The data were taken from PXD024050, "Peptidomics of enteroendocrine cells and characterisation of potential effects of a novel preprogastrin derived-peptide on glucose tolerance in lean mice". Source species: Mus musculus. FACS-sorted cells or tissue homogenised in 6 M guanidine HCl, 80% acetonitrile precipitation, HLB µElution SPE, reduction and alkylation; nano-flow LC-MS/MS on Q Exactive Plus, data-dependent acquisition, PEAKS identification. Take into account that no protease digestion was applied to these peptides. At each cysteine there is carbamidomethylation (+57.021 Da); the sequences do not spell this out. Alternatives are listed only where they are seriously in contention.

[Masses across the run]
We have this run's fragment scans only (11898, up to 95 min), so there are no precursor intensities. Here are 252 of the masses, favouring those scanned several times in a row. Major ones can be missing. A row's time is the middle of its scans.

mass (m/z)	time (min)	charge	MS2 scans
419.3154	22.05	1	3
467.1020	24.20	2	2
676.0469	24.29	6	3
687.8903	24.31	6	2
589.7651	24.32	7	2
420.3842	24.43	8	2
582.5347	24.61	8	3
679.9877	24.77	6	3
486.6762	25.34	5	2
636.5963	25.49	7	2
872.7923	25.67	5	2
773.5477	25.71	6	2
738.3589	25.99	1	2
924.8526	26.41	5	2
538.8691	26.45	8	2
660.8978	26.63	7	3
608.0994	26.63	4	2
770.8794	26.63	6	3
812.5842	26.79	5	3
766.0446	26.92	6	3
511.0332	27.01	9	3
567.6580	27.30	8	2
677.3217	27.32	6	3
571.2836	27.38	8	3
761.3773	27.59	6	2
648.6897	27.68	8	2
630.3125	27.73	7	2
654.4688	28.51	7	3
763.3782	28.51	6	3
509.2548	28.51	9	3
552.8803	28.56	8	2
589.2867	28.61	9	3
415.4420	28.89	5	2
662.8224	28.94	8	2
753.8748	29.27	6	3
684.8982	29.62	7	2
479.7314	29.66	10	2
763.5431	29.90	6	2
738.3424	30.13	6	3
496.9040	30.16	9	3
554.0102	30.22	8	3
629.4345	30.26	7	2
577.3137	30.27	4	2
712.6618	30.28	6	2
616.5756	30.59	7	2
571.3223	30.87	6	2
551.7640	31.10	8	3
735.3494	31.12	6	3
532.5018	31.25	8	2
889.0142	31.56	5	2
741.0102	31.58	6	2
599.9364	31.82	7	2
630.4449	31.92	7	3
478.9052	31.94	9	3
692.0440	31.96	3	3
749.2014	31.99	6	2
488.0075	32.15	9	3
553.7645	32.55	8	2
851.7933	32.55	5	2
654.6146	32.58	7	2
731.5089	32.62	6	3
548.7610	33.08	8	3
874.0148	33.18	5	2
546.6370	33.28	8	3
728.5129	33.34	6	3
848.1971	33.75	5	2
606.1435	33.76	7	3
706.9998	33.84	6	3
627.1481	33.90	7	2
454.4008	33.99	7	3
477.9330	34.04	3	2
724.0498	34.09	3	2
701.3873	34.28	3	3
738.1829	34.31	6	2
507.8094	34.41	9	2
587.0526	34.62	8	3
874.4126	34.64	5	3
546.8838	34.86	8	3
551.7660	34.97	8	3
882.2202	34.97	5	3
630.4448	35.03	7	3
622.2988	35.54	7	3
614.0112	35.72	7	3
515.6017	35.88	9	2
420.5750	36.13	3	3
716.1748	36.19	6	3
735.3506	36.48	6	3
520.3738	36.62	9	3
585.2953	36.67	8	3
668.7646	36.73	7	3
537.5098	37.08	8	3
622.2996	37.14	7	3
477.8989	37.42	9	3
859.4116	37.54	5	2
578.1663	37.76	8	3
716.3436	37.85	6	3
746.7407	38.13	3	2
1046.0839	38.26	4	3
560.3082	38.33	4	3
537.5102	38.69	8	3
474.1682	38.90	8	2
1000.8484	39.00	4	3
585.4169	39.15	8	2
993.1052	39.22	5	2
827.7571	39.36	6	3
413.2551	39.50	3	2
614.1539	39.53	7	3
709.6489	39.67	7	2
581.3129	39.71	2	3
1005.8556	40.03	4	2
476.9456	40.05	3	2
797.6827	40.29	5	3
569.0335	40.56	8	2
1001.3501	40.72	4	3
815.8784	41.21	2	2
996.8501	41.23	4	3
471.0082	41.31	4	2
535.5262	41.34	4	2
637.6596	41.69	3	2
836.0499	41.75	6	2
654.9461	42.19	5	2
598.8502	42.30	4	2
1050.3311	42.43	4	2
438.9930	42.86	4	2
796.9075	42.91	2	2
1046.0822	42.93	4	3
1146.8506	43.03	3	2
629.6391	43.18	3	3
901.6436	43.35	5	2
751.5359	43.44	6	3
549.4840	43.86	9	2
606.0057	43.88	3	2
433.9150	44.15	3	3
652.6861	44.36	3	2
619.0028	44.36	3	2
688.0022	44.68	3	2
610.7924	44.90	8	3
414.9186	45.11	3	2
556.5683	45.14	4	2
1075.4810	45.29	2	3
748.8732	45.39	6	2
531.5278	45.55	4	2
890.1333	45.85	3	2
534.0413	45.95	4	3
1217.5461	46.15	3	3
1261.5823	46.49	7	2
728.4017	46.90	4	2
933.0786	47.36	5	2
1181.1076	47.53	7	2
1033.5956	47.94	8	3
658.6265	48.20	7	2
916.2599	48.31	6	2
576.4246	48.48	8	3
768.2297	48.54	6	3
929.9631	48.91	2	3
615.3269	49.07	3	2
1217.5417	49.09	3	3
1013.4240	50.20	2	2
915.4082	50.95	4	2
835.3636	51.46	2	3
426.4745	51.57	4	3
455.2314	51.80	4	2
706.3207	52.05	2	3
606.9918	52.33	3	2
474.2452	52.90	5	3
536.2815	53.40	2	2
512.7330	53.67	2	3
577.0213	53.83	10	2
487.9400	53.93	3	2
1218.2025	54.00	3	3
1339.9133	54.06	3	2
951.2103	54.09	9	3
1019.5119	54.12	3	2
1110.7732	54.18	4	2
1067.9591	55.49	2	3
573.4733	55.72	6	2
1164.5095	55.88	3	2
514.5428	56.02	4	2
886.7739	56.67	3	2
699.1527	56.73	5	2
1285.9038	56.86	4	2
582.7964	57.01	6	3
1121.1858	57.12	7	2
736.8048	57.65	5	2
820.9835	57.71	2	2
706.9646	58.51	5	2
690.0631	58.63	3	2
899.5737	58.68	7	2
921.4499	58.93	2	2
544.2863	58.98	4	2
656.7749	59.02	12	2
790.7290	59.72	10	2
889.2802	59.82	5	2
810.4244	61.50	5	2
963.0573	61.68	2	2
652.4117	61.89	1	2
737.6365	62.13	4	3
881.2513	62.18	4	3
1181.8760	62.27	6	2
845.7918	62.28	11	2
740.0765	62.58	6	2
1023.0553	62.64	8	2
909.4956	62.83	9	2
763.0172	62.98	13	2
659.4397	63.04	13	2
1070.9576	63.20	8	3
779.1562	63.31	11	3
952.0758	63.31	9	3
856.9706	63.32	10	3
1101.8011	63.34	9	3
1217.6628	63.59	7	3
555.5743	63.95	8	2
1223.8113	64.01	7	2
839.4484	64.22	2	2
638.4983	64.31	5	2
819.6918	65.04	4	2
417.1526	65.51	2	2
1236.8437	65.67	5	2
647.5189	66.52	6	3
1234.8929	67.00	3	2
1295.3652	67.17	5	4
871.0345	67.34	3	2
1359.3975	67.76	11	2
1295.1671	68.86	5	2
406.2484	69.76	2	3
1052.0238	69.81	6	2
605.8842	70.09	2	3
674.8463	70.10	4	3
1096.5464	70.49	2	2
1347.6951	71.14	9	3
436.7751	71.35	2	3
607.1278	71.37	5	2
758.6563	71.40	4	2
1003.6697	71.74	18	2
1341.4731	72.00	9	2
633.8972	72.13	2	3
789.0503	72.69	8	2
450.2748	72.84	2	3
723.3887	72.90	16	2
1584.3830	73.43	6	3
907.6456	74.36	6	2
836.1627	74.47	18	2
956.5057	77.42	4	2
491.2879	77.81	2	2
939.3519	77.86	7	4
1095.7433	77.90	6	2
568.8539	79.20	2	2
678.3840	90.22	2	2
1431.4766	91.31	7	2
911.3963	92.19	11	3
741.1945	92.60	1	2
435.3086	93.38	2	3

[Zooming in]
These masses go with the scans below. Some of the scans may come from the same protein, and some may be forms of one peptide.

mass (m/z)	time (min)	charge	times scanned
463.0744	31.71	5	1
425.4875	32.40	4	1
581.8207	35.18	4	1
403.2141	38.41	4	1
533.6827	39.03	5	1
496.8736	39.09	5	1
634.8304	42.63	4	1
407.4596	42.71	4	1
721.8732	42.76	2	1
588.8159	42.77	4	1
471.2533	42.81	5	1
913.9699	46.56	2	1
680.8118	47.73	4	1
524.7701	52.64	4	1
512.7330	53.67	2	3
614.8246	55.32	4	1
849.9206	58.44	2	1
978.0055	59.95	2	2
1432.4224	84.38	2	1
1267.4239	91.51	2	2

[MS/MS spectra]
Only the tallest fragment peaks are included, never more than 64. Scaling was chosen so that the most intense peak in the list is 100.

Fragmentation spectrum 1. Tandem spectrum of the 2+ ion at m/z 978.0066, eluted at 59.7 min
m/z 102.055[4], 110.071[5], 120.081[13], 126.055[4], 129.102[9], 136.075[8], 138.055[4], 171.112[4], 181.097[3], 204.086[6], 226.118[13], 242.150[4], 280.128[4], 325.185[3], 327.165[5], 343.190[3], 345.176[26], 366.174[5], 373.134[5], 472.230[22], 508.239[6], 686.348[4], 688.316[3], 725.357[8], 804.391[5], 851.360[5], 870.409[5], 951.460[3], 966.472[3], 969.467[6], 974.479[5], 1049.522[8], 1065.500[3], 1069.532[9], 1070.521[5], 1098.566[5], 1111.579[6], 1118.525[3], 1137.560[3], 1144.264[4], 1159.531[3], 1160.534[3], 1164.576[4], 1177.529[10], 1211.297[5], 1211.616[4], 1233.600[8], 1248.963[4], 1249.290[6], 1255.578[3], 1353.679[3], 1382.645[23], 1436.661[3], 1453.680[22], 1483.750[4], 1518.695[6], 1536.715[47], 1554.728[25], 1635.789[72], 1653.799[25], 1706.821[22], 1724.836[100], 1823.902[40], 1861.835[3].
Fragment matches: b_2 +RW (343.190), b_3 +E (472.230), b_8 (951.460), b_10 +VS (1137.560), b_12 +NM (1382.645), b_13 +A (1453.680), b_14 +T (1554.728), b_15 +V (1653.799), b_16 +A (1724.836), b_17 +V (1823.902), b_11-H2O (1233.600), b_13-NH3 (1436.661), b_14-H2O (1536.715), b_15-H2O (1635.789), b_16-H2O (1706.821), internal VA (171.112), imm. E (102.055)
Call: RWEPPPSTVSNMATVAVL, probability 99%
From: H-2 class I histocompatibility antigen, K-B alpha chain (H2-K1, P01901)

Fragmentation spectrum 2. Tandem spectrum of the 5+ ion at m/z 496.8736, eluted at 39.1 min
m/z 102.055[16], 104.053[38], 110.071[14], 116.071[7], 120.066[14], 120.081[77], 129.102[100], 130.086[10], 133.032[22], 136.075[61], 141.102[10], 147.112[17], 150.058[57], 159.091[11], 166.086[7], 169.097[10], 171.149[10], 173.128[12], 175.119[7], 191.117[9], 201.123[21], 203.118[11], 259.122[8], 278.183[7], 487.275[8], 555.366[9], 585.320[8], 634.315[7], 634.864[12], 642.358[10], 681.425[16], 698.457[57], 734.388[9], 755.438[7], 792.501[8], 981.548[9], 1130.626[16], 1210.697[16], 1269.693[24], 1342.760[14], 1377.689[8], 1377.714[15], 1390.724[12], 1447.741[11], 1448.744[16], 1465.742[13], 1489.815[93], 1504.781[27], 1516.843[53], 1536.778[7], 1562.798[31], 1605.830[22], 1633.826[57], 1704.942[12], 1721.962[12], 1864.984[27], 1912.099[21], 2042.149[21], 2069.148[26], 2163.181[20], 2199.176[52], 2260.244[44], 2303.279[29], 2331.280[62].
Fragment matches: y_1 +M (150.058), b_2++ +KK (129.102), b_6 (698.457), b_15 (1864.984), b_18 +VKA (2163.181), b_19 +P (2260.244), b_19++ (1130.626), b_20 +A (2331.280), b_6-NH3 (681.425), a_20 (2303.279), imm. M (104.053), imm. F (120.081), imm. Y (136.075), imm. W (159.091)
Call: KKKVVDPFSKKDWYDVKAPAM, probability 90%
From: Small ribosomal subunit protein eS1 (Rps3a, P97351)

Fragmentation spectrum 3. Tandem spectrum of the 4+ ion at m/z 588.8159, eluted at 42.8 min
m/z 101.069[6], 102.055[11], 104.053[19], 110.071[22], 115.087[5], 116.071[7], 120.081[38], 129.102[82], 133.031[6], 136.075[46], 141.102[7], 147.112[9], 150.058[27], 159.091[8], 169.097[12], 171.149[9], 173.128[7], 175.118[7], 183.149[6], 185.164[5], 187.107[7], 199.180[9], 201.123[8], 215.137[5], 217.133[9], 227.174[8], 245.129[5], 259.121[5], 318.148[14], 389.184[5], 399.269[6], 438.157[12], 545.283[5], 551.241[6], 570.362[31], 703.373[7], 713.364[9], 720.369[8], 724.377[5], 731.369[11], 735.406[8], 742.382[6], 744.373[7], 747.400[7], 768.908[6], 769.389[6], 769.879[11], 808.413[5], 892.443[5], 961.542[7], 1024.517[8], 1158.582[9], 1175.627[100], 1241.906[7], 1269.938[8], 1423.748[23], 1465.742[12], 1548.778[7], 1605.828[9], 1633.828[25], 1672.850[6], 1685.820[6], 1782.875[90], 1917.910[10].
Against scan 2, this peptide measures about 128.10 Da lighter. Shared peaks include scan 2's b_2++ and y_1. Moved by the same mass: that scan's b_6 to 570.362 (b_5 here).
Fragment matches: y_1 +M (150.058), y_3 +PA (318.148), y_4 +A (389.184), y_7 +DVK (731.369), y_13++ (769.879), y_14 +F (1685.820), y_15 +P (1782.875), b_2++ +KK (129.102), b_5 +VVD (570.362), y_7-H2O (713.364), internal AP-CO (141.102), internal AP (169.097), internal PF-CO (217.133), internal PF (245.129), internal PFSKKD (703.373), imm. M (104.053), imm. F (120.081), imm. Y (136.075), imm. W (159.091)
Call: KKVVDPFSKKDWYDVKAPAM, probability 90%
From: Small ribosomal subunit protein eS1 (Rps3a, P97351)

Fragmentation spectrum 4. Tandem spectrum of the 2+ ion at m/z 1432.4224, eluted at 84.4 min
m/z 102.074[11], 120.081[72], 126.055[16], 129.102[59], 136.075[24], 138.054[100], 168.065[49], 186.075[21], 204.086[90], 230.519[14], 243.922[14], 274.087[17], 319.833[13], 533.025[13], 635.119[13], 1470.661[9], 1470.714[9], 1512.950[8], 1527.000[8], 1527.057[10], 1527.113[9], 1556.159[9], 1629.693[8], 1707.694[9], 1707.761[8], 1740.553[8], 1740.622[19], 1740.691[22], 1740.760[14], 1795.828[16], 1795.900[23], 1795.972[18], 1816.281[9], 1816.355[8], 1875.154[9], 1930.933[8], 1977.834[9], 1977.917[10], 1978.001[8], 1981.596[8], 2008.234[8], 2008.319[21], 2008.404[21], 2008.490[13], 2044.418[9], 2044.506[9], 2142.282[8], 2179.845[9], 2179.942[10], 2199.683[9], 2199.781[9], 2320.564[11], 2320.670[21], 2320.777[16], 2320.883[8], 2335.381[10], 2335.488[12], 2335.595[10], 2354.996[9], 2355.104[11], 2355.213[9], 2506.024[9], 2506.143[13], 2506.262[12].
Fragment matches: none made
Call: unassigned

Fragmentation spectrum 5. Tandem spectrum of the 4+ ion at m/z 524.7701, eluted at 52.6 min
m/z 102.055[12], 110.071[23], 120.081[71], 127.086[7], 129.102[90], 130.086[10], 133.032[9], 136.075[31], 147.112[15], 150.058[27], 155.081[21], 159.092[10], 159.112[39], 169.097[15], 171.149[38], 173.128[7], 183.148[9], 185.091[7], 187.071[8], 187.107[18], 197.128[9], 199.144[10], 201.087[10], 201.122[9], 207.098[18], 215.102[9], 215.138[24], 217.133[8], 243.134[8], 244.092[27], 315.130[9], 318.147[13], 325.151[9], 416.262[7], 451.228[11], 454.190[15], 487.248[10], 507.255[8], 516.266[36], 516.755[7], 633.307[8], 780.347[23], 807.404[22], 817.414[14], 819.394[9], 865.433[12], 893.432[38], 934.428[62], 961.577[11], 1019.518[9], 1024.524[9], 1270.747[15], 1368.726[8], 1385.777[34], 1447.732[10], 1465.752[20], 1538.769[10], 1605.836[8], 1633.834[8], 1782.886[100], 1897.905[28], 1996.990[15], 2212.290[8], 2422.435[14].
Against scan 3, this peptide measures about 256.18 Da lighter. The peaks in common include scan 3's y_1, y_3 and y_15.
Fragment matches: y_1 +M (150.058), y_3 +PA (318.147), y_13 (1538.769), y_15 +PF (1782.886), y_16 +D (1897.905), y_16+++ (633.307), y_17 +V (1996.990), b_2 +VV (199.144), a_2 (171.149), imm. F (120.081), imm. Y (136.075), imm. W (159.092)
Call: VVDPFSKKDWYDVKAPAM, probability 90%
From: Small ribosomal subunit protein eS1 (Rps3a, P97351)

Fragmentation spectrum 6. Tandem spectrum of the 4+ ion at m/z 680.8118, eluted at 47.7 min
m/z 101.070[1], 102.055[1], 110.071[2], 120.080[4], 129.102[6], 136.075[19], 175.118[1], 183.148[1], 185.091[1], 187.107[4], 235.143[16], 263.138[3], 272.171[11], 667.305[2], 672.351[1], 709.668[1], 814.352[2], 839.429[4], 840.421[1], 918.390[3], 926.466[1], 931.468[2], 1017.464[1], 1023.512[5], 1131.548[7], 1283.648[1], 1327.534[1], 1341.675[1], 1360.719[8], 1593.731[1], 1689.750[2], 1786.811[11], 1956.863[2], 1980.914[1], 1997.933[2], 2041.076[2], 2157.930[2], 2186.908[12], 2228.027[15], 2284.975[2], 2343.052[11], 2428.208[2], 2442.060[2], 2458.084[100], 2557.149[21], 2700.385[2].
Fragment matches: y_1 +R (175.118), y_2 +P (272.171), y_7 (931.468), y_9 +AE (1131.548), y_11++ +SD (667.305), y_16 (1997.933), y_17+++ +E (709.668), y_18 +T (2228.027), y_19 +D (2343.052), y_20 +D (2458.084), y_21 +V (2557.149), b_2 +YV (263.138), y_16-NH3 (1980.914), a_2 (235.143), imm. E (102.055), imm. F (120.080), imm. Y (136.075)
Call: YVDDTEFVRFDSDAENPRYEPR, probability 99%
From: H-2 class I histocompatibility antigen, K-B alpha chain (H2-K1, P01901)

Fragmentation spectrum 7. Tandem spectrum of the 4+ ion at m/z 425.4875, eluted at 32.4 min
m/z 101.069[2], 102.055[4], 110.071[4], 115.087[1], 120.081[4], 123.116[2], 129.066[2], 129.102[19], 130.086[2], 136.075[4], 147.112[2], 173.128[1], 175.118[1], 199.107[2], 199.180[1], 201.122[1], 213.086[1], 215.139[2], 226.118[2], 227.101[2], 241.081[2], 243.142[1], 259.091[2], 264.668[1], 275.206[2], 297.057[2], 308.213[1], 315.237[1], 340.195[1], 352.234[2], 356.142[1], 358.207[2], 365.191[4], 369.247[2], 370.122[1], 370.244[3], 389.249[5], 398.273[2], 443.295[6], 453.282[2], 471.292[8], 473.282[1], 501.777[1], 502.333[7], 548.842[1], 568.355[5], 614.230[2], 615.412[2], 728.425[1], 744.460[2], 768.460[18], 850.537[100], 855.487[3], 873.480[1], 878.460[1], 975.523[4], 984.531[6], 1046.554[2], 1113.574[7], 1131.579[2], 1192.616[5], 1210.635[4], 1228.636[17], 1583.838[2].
Fragment matches: y_1 +K (147.112), y_2 +K (275.206), y_3 +N (389.249), y_4 +L (502.333), y_5 +I (615.412), y_5++ (308.213), y_6 +E (744.460), y_8++ +EE (501.777), y_9 +E (1131.579), y_10 +P (1228.636), b_2 +GA (129.066), b_4 +KL (370.244), b_5 +T (471.292), y_1-H2O (129.102), y_1-NH3 (130.086), y_7-H2O (855.487), y_8-H2O (984.531), y_9-H2O (1113.574), y_10-H2O (1210.635), b_3-H2O++ (120.081), b_4-H2O (352.234), b_5-H2O (453.282), b_7-H2O++ (340.195), a_5 (443.295), internal PEE (356.142), internal PEEEE (614.230), imm. E (102.055)
Call: GAKLTPEEEEILNKK, probability 99%
From: Small ribosomal subunit protein eS8 (Rps8, P62242)

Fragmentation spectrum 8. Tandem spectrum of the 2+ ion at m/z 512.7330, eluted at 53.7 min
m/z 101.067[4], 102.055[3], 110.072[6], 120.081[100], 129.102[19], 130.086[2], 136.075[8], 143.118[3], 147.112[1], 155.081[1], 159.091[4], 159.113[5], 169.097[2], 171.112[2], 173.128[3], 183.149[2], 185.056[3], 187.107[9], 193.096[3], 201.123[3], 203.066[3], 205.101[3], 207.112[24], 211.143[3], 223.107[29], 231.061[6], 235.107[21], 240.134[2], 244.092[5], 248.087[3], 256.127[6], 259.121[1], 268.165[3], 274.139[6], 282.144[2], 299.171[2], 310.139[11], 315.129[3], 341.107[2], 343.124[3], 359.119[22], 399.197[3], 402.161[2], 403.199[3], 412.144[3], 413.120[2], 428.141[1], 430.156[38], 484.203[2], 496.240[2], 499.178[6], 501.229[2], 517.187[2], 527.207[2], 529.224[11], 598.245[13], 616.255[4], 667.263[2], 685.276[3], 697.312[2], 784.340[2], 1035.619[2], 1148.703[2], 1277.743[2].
Fragment matches: y_2 +FG (223.107), y_3 +S (310.139), y_5 +SV (496.240), b_2 +DD (231.061), b_3 +Q (359.119), b_4 +A (430.156), b_5 +V (529.224), b_6 +S (616.255), b_3-H2O (341.107), b_4-H2O (412.144), b_6-H2O (598.245), b_7-H2O (697.312), b_8-H2O (784.340), a_2 (203.066), a_4 (402.161), a_5 (501.229), internal AV-CO (143.118), internal VS-CO (159.113), internal VS-H2O (169.097), internal AV (171.112), internal VS (187.107), internal SF-CO (207.112), internal SF (235.107), internal DQ (244.092), internal SVS-H2O (256.127), internal SVS (274.139), internal QAV (299.171), internal DQA (315.129), imm. F (120.081)
Call: DDQAVSVSFG, probability 98%
From: Alpha-defensin 21 (Defa21, Q8C1P2) (or a close relative)

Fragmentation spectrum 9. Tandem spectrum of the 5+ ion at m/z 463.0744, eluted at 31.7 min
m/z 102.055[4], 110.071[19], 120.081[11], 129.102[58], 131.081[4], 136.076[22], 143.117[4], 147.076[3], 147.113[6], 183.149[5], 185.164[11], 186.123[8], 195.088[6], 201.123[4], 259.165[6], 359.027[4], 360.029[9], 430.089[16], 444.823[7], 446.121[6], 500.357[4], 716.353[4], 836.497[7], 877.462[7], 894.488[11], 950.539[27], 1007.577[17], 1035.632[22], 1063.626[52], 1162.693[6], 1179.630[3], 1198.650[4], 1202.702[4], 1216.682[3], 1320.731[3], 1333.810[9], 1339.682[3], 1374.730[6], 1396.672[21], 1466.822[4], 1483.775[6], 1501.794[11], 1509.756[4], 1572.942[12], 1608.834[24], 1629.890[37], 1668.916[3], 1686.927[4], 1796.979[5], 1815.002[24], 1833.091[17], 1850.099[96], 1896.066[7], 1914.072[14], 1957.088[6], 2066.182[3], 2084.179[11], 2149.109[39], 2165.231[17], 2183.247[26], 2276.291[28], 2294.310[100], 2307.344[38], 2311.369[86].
Fragment matches: y_1 +K (147.113), y_13 (1466.822), y_14 +Y (1629.890), y_16 +GK (1815.002), y_17 +V (1914.072), y_19 +GI (2084.179), y_20 +V (2183.247), b_19 (2066.182), b_20 +V (2165.231), y_1-H2O (129.102), y_16-H2O (1796.979), y_17-H2O (1896.066), imm. Y (136.076)
Call: KVGIVGKYGTRYGASLRKMVK, probability 90%
From: Large ribosomal subunit protein eL43 (Rpl37a, P61514)

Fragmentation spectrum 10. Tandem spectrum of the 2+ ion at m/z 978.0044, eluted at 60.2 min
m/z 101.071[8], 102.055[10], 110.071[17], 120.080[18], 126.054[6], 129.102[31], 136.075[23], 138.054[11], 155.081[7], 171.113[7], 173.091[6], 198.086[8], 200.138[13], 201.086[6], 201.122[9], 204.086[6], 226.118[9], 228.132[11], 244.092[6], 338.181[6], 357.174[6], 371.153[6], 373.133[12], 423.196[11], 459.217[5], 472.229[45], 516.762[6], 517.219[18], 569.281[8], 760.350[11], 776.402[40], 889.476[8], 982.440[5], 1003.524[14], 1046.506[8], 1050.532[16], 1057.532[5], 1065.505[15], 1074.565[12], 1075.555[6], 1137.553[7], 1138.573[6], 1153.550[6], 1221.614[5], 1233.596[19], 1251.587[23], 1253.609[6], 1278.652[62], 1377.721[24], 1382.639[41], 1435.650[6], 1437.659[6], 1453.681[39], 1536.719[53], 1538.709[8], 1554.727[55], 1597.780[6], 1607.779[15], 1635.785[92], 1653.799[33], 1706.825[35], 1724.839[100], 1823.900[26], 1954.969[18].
Same precursor as scan 1. Shared peaks include scan 1's b_3, b_10, b_12, b_13, b_14, b_15, b_16 and b_17.
Fragment matches: b_3 +RWE (472.229), b_4 +P (569.281), b_9 (1050.532), b_10 +S (1137.553), b_12 +NM (1382.639), b_13 +A (1453.681), b_14 +T (1554.727), b_15 +V (1653.799), b_16 +A (1724.839), b_17 +V (1823.900), b_9-H2O++ (516.762), b_11-H2O (1233.596), b_14-H2O (1536.719), b_15-H2O (1635.785), b_16-H2O (1706.825), internal AT-H2O (155.081), internal VA (171.113), internal AT (173.091), internal TV (201.122), imm. E (102.055)
Call: RWEPPPSTVSNMATVAVL, probability 99%
From: H-2 class I histocompatibility antigen, K-B alpha chain (H2-K1, P01901)

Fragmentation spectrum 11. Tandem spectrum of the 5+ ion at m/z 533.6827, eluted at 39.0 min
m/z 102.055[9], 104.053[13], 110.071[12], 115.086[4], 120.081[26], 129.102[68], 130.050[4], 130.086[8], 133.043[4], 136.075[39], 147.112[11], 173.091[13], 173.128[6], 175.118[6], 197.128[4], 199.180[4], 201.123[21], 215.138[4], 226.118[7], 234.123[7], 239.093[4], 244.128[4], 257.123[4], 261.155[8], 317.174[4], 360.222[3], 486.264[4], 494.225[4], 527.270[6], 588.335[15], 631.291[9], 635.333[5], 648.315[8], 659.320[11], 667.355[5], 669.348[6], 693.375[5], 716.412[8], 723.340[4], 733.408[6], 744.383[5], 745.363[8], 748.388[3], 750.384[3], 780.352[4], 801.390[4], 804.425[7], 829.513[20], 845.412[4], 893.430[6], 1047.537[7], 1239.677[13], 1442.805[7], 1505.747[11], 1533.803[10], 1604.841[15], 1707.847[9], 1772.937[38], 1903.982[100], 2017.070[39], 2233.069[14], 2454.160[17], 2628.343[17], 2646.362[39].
Fragment matches: y_1 +K (147.112), y_2 +N (261.155), y_3 +V (360.222), y_5 +EV (588.335), y_7 +LK (829.513), y_15 (1772.937), y_16 +M (1903.982), y_16+++ (635.333), y_17 +I (2017.070), b_2++ +KK (129.102), b_3+++ +M (130.086), b_5 +ME (648.315), b_12 (1505.747), y_2-NH3 (244.128), b_5-NH3 (631.291), b_6-NH3 (744.383), internal TREV (486.264), imm. E (102.055), imm. M (104.053)
Call: KKMMEIMTREVQTNDLKEVVNK, probability 99%
From: Small ribosomal subunit protein eS1 (Rps3a, P97351)

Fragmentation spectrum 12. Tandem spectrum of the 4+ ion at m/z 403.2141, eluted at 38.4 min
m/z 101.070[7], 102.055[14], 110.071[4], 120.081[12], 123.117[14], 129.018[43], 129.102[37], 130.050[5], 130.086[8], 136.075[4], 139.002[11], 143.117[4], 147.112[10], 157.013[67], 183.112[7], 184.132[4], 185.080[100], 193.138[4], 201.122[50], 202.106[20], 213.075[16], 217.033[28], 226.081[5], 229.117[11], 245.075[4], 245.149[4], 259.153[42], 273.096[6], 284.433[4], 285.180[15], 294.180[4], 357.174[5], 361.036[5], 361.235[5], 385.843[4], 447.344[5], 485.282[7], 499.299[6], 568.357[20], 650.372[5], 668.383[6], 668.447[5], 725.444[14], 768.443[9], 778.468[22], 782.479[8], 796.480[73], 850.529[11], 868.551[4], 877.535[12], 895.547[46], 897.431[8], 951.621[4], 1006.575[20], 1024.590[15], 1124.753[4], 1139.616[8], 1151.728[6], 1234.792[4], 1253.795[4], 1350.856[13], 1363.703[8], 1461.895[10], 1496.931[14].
Fragment matches: y_1 +K (147.112), y_2 +F (294.180), y_5 +FRK (725.444), y_6 +A (796.480), y_7 +V (895.547), y_8 +E (1024.590), y_9 +D (1139.616), b_2 +DL (229.117), b_3 +Q (357.174), y_1-H2O (129.102), y_1-NH3 (130.086), y_8-H2O (1006.575), y_11-H2O (1363.703), a_2 (201.122), imm. Q (101.070), imm. E (102.055), imm. F (120.081)
Call: DLQNDEVAFRKFK, probability 99%
From: Small ribosomal subunit protein eS1 (Rps3a, P97351)

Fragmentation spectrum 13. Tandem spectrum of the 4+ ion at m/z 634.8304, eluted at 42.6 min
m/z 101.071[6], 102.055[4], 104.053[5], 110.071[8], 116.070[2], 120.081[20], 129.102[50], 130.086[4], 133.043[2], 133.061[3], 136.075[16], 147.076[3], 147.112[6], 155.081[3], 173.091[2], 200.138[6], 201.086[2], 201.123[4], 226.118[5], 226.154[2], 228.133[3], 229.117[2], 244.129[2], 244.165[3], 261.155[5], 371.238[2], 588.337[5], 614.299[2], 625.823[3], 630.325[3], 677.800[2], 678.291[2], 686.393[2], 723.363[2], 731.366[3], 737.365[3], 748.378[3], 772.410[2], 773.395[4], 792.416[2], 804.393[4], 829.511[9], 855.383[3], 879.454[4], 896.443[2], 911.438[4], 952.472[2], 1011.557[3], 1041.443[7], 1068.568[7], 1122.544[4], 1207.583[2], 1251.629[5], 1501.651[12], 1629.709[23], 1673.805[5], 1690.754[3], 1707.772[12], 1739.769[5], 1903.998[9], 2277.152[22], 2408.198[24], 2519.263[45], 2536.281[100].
Relative to scan 11, this peptide measures about 128.08 Da lighter. Shared peaks include that scan's y_1, y_2, y_5, y_7 and y_16.
Fragment matches: y_1 +K (147.112), y_2 +N (261.155), y_5 +EVV (588.337), y_7 +LK (829.511), y_16 (1903.998), y_19 +MEI (2277.152), y_20 +M (2408.198), b_14 (1707.772), y_1-H2O (129.102), y_1-NH3 (130.086), y_2-NH3 (244.129), b_14-NH3 (1690.754), precursor-H2O++++ (630.325), precursor (2536.281), imm. Q (101.071), imm. E (102.055), imm. M (104.053)
Call: KMMEIMTREVQTNDLKEVVNK, probability 90%
From: Small ribosomal subunit protein eS1 (Rps3a, P97351)

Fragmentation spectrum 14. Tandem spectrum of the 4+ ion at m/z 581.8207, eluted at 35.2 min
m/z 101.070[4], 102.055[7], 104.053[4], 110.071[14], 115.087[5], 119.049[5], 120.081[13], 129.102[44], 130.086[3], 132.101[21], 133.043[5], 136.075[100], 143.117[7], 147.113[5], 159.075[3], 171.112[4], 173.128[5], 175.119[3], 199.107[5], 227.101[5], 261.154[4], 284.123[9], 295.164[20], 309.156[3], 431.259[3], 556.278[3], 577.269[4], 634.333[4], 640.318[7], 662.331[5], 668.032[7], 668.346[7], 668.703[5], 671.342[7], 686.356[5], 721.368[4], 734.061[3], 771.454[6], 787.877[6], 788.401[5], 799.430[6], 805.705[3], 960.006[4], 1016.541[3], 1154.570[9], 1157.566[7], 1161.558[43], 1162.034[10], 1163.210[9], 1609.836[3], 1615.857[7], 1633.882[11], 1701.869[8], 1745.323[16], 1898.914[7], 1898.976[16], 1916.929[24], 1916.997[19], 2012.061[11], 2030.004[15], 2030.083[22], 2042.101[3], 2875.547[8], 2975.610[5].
Fragment matches: y_1 +L (132.101), y_2 +Y (295.164), b_14 (1633.882), b_17 +PEG (1916.997), b_18 +L (2030.083), b_2-NH3 (199.107), b_17-H2O (1898.976), b_18-H2O (2012.061), internal PEG (284.123), imm. Q (101.070), imm. E (102.055), imm. Y (136.075)
Call: KSKENVLYKKQEGTPEGLYL, probability 60%
From: 26S proteasome regulatory subunit 4 (Psmc1, P62192), if the peptide is right

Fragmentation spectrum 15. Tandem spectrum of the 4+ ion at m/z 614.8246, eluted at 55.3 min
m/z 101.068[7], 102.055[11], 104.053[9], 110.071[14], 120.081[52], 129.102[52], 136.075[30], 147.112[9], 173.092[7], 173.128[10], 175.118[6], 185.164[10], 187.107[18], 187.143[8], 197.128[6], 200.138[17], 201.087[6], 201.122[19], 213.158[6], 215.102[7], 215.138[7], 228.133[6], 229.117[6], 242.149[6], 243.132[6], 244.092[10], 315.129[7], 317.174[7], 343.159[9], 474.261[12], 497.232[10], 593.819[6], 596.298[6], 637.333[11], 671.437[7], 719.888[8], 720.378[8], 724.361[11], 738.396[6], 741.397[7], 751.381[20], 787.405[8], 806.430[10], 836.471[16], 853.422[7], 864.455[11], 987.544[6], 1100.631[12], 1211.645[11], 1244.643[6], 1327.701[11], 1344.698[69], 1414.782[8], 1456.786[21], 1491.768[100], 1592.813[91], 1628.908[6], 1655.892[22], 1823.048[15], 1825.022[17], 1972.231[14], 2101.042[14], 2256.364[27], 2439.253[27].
Fragment matches: y_1 +R (175.118), y_8 (987.544), y_9 +I (1100.631), y_11 +DE (1344.698), y_12 +F (1491.768), y_13 +T (1592.813), y_18 (2101.042), b_2 +NI (228.133), b_6 (637.333), b_7 +N (751.381), a_2 (200.138), internal IV-CO (185.164), internal IT-CO (187.143), internal IT-H2O (197.128), internal IV (213.158), internal IT (215.138), internal EI (243.132), imm. E (102.055), imm. M (104.053), imm. H (110.071), imm. F (120.081)
Call: NIKHSGNITFDEIVNIARQMR, probability 99%
From: Large ribosomal subunit protein uL11 (Rpl12, P35979)

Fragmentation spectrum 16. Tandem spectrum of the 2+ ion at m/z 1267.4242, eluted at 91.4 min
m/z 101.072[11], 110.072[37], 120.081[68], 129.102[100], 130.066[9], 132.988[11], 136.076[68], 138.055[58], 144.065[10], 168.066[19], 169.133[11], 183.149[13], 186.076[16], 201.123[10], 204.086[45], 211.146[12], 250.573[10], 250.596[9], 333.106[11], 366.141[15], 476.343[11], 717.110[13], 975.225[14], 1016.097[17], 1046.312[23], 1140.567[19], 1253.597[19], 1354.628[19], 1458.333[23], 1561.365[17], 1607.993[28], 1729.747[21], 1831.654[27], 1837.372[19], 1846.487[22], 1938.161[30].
Fragment matches: none made
Call: unidentified

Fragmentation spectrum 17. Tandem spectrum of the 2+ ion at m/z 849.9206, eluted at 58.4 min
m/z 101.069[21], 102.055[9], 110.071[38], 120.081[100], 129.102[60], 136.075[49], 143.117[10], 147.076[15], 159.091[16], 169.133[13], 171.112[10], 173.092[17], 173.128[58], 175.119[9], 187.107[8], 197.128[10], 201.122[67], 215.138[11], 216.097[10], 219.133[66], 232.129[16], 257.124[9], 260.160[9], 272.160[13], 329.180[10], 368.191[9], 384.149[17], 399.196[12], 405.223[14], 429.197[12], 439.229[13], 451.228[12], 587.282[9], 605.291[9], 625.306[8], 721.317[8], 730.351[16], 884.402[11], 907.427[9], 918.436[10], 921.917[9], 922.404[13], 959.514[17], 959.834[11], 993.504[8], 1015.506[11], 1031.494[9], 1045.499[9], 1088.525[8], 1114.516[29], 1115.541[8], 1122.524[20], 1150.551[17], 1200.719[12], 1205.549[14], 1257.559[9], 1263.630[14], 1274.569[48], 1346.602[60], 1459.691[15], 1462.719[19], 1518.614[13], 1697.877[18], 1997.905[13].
Fragment matches: y_2 +TV (219.133), b_2 +TV (201.122), b_3 +A (272.160), b_4 +G (329.180), b_9 (907.427), b_11 +NT (1122.524), b_5-H2O (368.191), b_6-H2O (439.229), b_7-H2O (625.306), b_12-H2O (1205.549), a_2 (173.128), internal AGGA (257.124), imm. Y (136.075), imm. W (159.091)
Call: TVAGGAWTYNTTSAVTV, probability 90%
From: Large ribosomal subunit protein eL43 (Rpl37a, P61514)

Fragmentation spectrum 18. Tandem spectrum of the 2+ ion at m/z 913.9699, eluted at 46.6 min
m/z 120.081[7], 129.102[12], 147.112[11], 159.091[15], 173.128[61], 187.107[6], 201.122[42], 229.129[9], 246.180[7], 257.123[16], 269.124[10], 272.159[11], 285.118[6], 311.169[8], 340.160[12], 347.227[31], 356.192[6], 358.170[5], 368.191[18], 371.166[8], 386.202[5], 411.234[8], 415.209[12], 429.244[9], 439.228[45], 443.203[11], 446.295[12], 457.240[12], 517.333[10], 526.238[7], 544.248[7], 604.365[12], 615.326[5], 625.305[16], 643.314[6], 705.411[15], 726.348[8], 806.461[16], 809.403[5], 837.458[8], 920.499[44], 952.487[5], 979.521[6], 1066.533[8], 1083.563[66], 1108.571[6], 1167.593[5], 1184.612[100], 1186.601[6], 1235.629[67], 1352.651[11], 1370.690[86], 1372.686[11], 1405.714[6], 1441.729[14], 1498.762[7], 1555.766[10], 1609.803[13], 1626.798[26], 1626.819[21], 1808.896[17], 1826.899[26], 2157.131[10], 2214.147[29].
Against scan 17, the neutral mass is about 128.10 Da heavier. Recurring here: that scan's b_2 and b_3. Shifted by that mass: scan 17's y_2 to 347.227 (y_3 here).
Fragment matches: y_1 +K (147.112), y_2 +V (246.180), y_3 +T (347.227), y_4 +V (446.295), y_5 +A (517.333), y_6 +S (604.365), y_7 +T (705.411), y_8 +T (806.461), y_9 +N (920.499), y_10 +Y (1083.563), y_11 +T (1184.612), y_12 +W (1370.690), y_13 +A (1441.729), y_15 +GG (1555.766), y_16 +A (1626.819), b_2 +TV (201.122), b_3 +A (272.159), b_5 +GG (386.202), b_6 +A (457.240), b_7 +W (643.314), y_1-H2O (129.102), y_10-NH3 (1066.533), y_11-NH3 (1167.593), b_4-H2O (311.169), b_5-H2O (368.191), b_6-H2O (439.228), b_7-H2O (625.305), b_8-H2O (726.348), a_2 (173.128), a_6 (429.244), a_7 (615.326), internal AGGA (257.123), imm. W (159.091)
Call: TVAGGAWTYNTTSAVTVK, probability 99%
From: Large ribosomal subunit protein eL43 (Rpl37a, P61514)

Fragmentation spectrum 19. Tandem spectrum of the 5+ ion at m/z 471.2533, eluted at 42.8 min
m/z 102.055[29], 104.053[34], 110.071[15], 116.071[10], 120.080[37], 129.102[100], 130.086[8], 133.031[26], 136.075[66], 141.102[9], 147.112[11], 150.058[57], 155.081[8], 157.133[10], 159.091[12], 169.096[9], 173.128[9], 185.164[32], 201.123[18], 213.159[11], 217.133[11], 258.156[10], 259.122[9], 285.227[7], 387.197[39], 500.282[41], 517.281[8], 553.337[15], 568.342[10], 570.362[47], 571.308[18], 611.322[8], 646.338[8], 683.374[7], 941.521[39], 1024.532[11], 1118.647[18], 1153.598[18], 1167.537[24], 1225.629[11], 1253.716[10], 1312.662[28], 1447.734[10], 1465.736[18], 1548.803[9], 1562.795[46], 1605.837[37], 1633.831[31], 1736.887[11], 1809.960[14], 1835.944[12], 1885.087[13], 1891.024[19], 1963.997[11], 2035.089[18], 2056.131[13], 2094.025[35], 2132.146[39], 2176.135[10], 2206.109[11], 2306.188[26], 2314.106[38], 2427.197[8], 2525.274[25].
Same neutral mass as scan 3, in a different charge state and at about the same time. Recurring here: scan 3's b_2++, b_5 and y_1.
Fragment matches: y_1 +M (150.058), y_5 (517.281), b_2++ +KK (129.102), b_5 +VVD (570.362), b_14 (1736.887), b_15 +V (1835.944), b_17 +KA (2035.089), b_18 +P (2132.146), y_19-H2O (2206.109), b_5-NH3 (553.337), imm. M (104.053), imm. F (120.080), imm. Y (136.075), imm. W (159.091)
Call: KKVVDPFSKKDWYDVKAPAM, probability 90%
From: Small ribosomal subunit protein eS1 (Rps3a, P97351)

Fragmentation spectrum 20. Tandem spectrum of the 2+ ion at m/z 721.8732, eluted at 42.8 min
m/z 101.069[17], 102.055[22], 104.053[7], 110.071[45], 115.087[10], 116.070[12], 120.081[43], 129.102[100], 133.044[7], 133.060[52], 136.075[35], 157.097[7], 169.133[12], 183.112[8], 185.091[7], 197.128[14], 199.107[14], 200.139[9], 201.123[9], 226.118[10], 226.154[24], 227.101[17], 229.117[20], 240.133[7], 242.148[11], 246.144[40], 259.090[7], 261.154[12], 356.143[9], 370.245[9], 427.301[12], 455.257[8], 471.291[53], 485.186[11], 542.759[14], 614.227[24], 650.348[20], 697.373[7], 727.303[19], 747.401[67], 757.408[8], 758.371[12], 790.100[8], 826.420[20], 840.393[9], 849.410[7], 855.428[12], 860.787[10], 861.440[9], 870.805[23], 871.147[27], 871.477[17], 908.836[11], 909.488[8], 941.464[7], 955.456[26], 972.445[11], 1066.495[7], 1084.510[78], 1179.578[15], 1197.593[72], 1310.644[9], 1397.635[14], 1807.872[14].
Compared with scan 7, the neutral mass is about 256.19 Da lighter. Recurring here: scan 7's b_4 and b_5. Shifted by that mass: scan 7's y_3 to 133.060 (y_1 here), y_4 to 246.144 (y_2 here), y_10 to 972.445 (y_8 here).
Fragment matches: y_1 +N (133.060), y_2 +L (246.144), y_8 (972.445), b_4 (370.245), b_5 +T (471.291), b_8 +PEE (826.420), b_9 +E (955.456), b_10 +E (1084.510), b_10++ (542.759), b_11 +I (1197.593), y_2-NH3 (229.117), b_3-NH3 (240.133), b_10-H2O (1066.495), b_11-H2O (1179.578), a_2 (101.069), internal PEE (356.143), internal PEEE (485.186), internal PEEEE (614.227), imm. E (102.055)
Call: GAKLTPEEEEILN, probability 99%
From: Small ribosomal subunit protein eS8 (Rps8, P62242)

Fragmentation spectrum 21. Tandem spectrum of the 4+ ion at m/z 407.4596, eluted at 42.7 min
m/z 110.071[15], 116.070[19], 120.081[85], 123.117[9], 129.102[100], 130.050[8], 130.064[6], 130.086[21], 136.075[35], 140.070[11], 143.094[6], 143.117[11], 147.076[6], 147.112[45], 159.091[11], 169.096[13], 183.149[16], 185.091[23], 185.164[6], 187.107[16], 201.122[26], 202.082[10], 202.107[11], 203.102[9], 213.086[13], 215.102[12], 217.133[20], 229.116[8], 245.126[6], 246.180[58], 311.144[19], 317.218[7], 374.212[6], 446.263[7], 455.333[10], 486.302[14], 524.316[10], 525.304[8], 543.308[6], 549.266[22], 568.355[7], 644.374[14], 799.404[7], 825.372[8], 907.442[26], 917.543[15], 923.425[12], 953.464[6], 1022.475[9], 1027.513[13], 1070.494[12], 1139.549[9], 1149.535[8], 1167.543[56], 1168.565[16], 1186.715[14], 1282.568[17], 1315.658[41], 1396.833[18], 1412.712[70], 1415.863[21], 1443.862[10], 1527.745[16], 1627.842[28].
Fragment matches: y_1 +K (147.112), y_2 +V (246.180), y_6 (825.372), y_7 +K (953.464), y_10 +FSK (1315.658), y_11 +P (1412.712), y_12 +D (1527.745), b_2 +VD (215.102), y_1-H2O (129.102), y_1-NH3 (130.086), a_2 (187.107), imm. F (120.081), imm. Y (136.075), imm. W (159.091)
Call: VDPFSKKDWYDVK, probability 99%
From: Small ribosomal subunit protein eS1 (Rps3a, P97351)

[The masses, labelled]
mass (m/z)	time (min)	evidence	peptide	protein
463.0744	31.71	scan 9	KVGIVGKYGTRYGASLRKMVK	Rpl37a
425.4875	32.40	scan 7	GAKLTPEEEEILNKK	Rps8
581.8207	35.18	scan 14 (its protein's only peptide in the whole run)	KSKENVLYKKQEGTPEGLYL (uncertain)	Psmc1, if the peptide is right (rests on one peptide)
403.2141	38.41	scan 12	DLQNDEVAFRKFK	Rps3a
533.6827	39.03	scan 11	KKMMEIMTREVQTNDLKEVVNK	Rps3a
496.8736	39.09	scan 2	KKKVVDPFSKKDWYDVKAPAM	Rps3a
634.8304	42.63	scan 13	KMMEIMTREVQTNDLKEVVNK	Rps3a
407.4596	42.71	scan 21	VDPFSKKDWYDVK	Rps3a
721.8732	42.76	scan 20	GAKLTPEEEEILN	Rps8
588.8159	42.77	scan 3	KKVVDPFSKKDWYDVKAPAM	Rps3a
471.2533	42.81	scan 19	KKVVDPFSKKDWYDVKAPAM	Rps3a
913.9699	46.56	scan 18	TVAGGAWTYNTTSAVTVK	Rpl37a
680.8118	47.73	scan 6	YVDDTEFVRFDSDAENPRYEPR	H2-K1
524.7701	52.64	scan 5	VVDPFSKKDWYDVKAPAM	Rps3a
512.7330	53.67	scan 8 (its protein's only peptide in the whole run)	DDQAVSVSFG	Defa21 (or a close relative) (rests on one peptide)
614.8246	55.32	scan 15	NIKHSGNITFDEIVNIARQMR	Rpl12
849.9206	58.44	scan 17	TVAGGAWTYNTTSAVTV	Rpl37a
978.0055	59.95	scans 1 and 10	RWEPPPSTVSNMATVAVL	H2-K1
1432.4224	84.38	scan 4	no label	-
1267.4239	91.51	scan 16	no label	-

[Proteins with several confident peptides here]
- Scans 1, 6 and 10: 2 peptides of H-2 class I histocompatibility antigen, K-B alpha chain (H2-K1, P01901). These scans cover residues 48-69 and 294-311 of its 369 residues.
- Scans 2, 3, 5, 11, 12, 13, 19 and 21: 7 peptides of Small ribosomal subunit protein eS1 (Rps3a, P97351). These scans cover residues 18-38, 73-85 and 166-187 of its 264 residues.
- Scans 7 and 20: 2 peptides of Small ribosomal subunit protein eS8 (Rps8, P62242). These scans cover residues 126-140 of its 208 residues.
- Scans 9, 17 and 18: 3 peptides of Large ribosomal subunit protein eL43 (Rpl37a, P61514). These scans cover residues 7-27 and 63-80 of its 92 residues.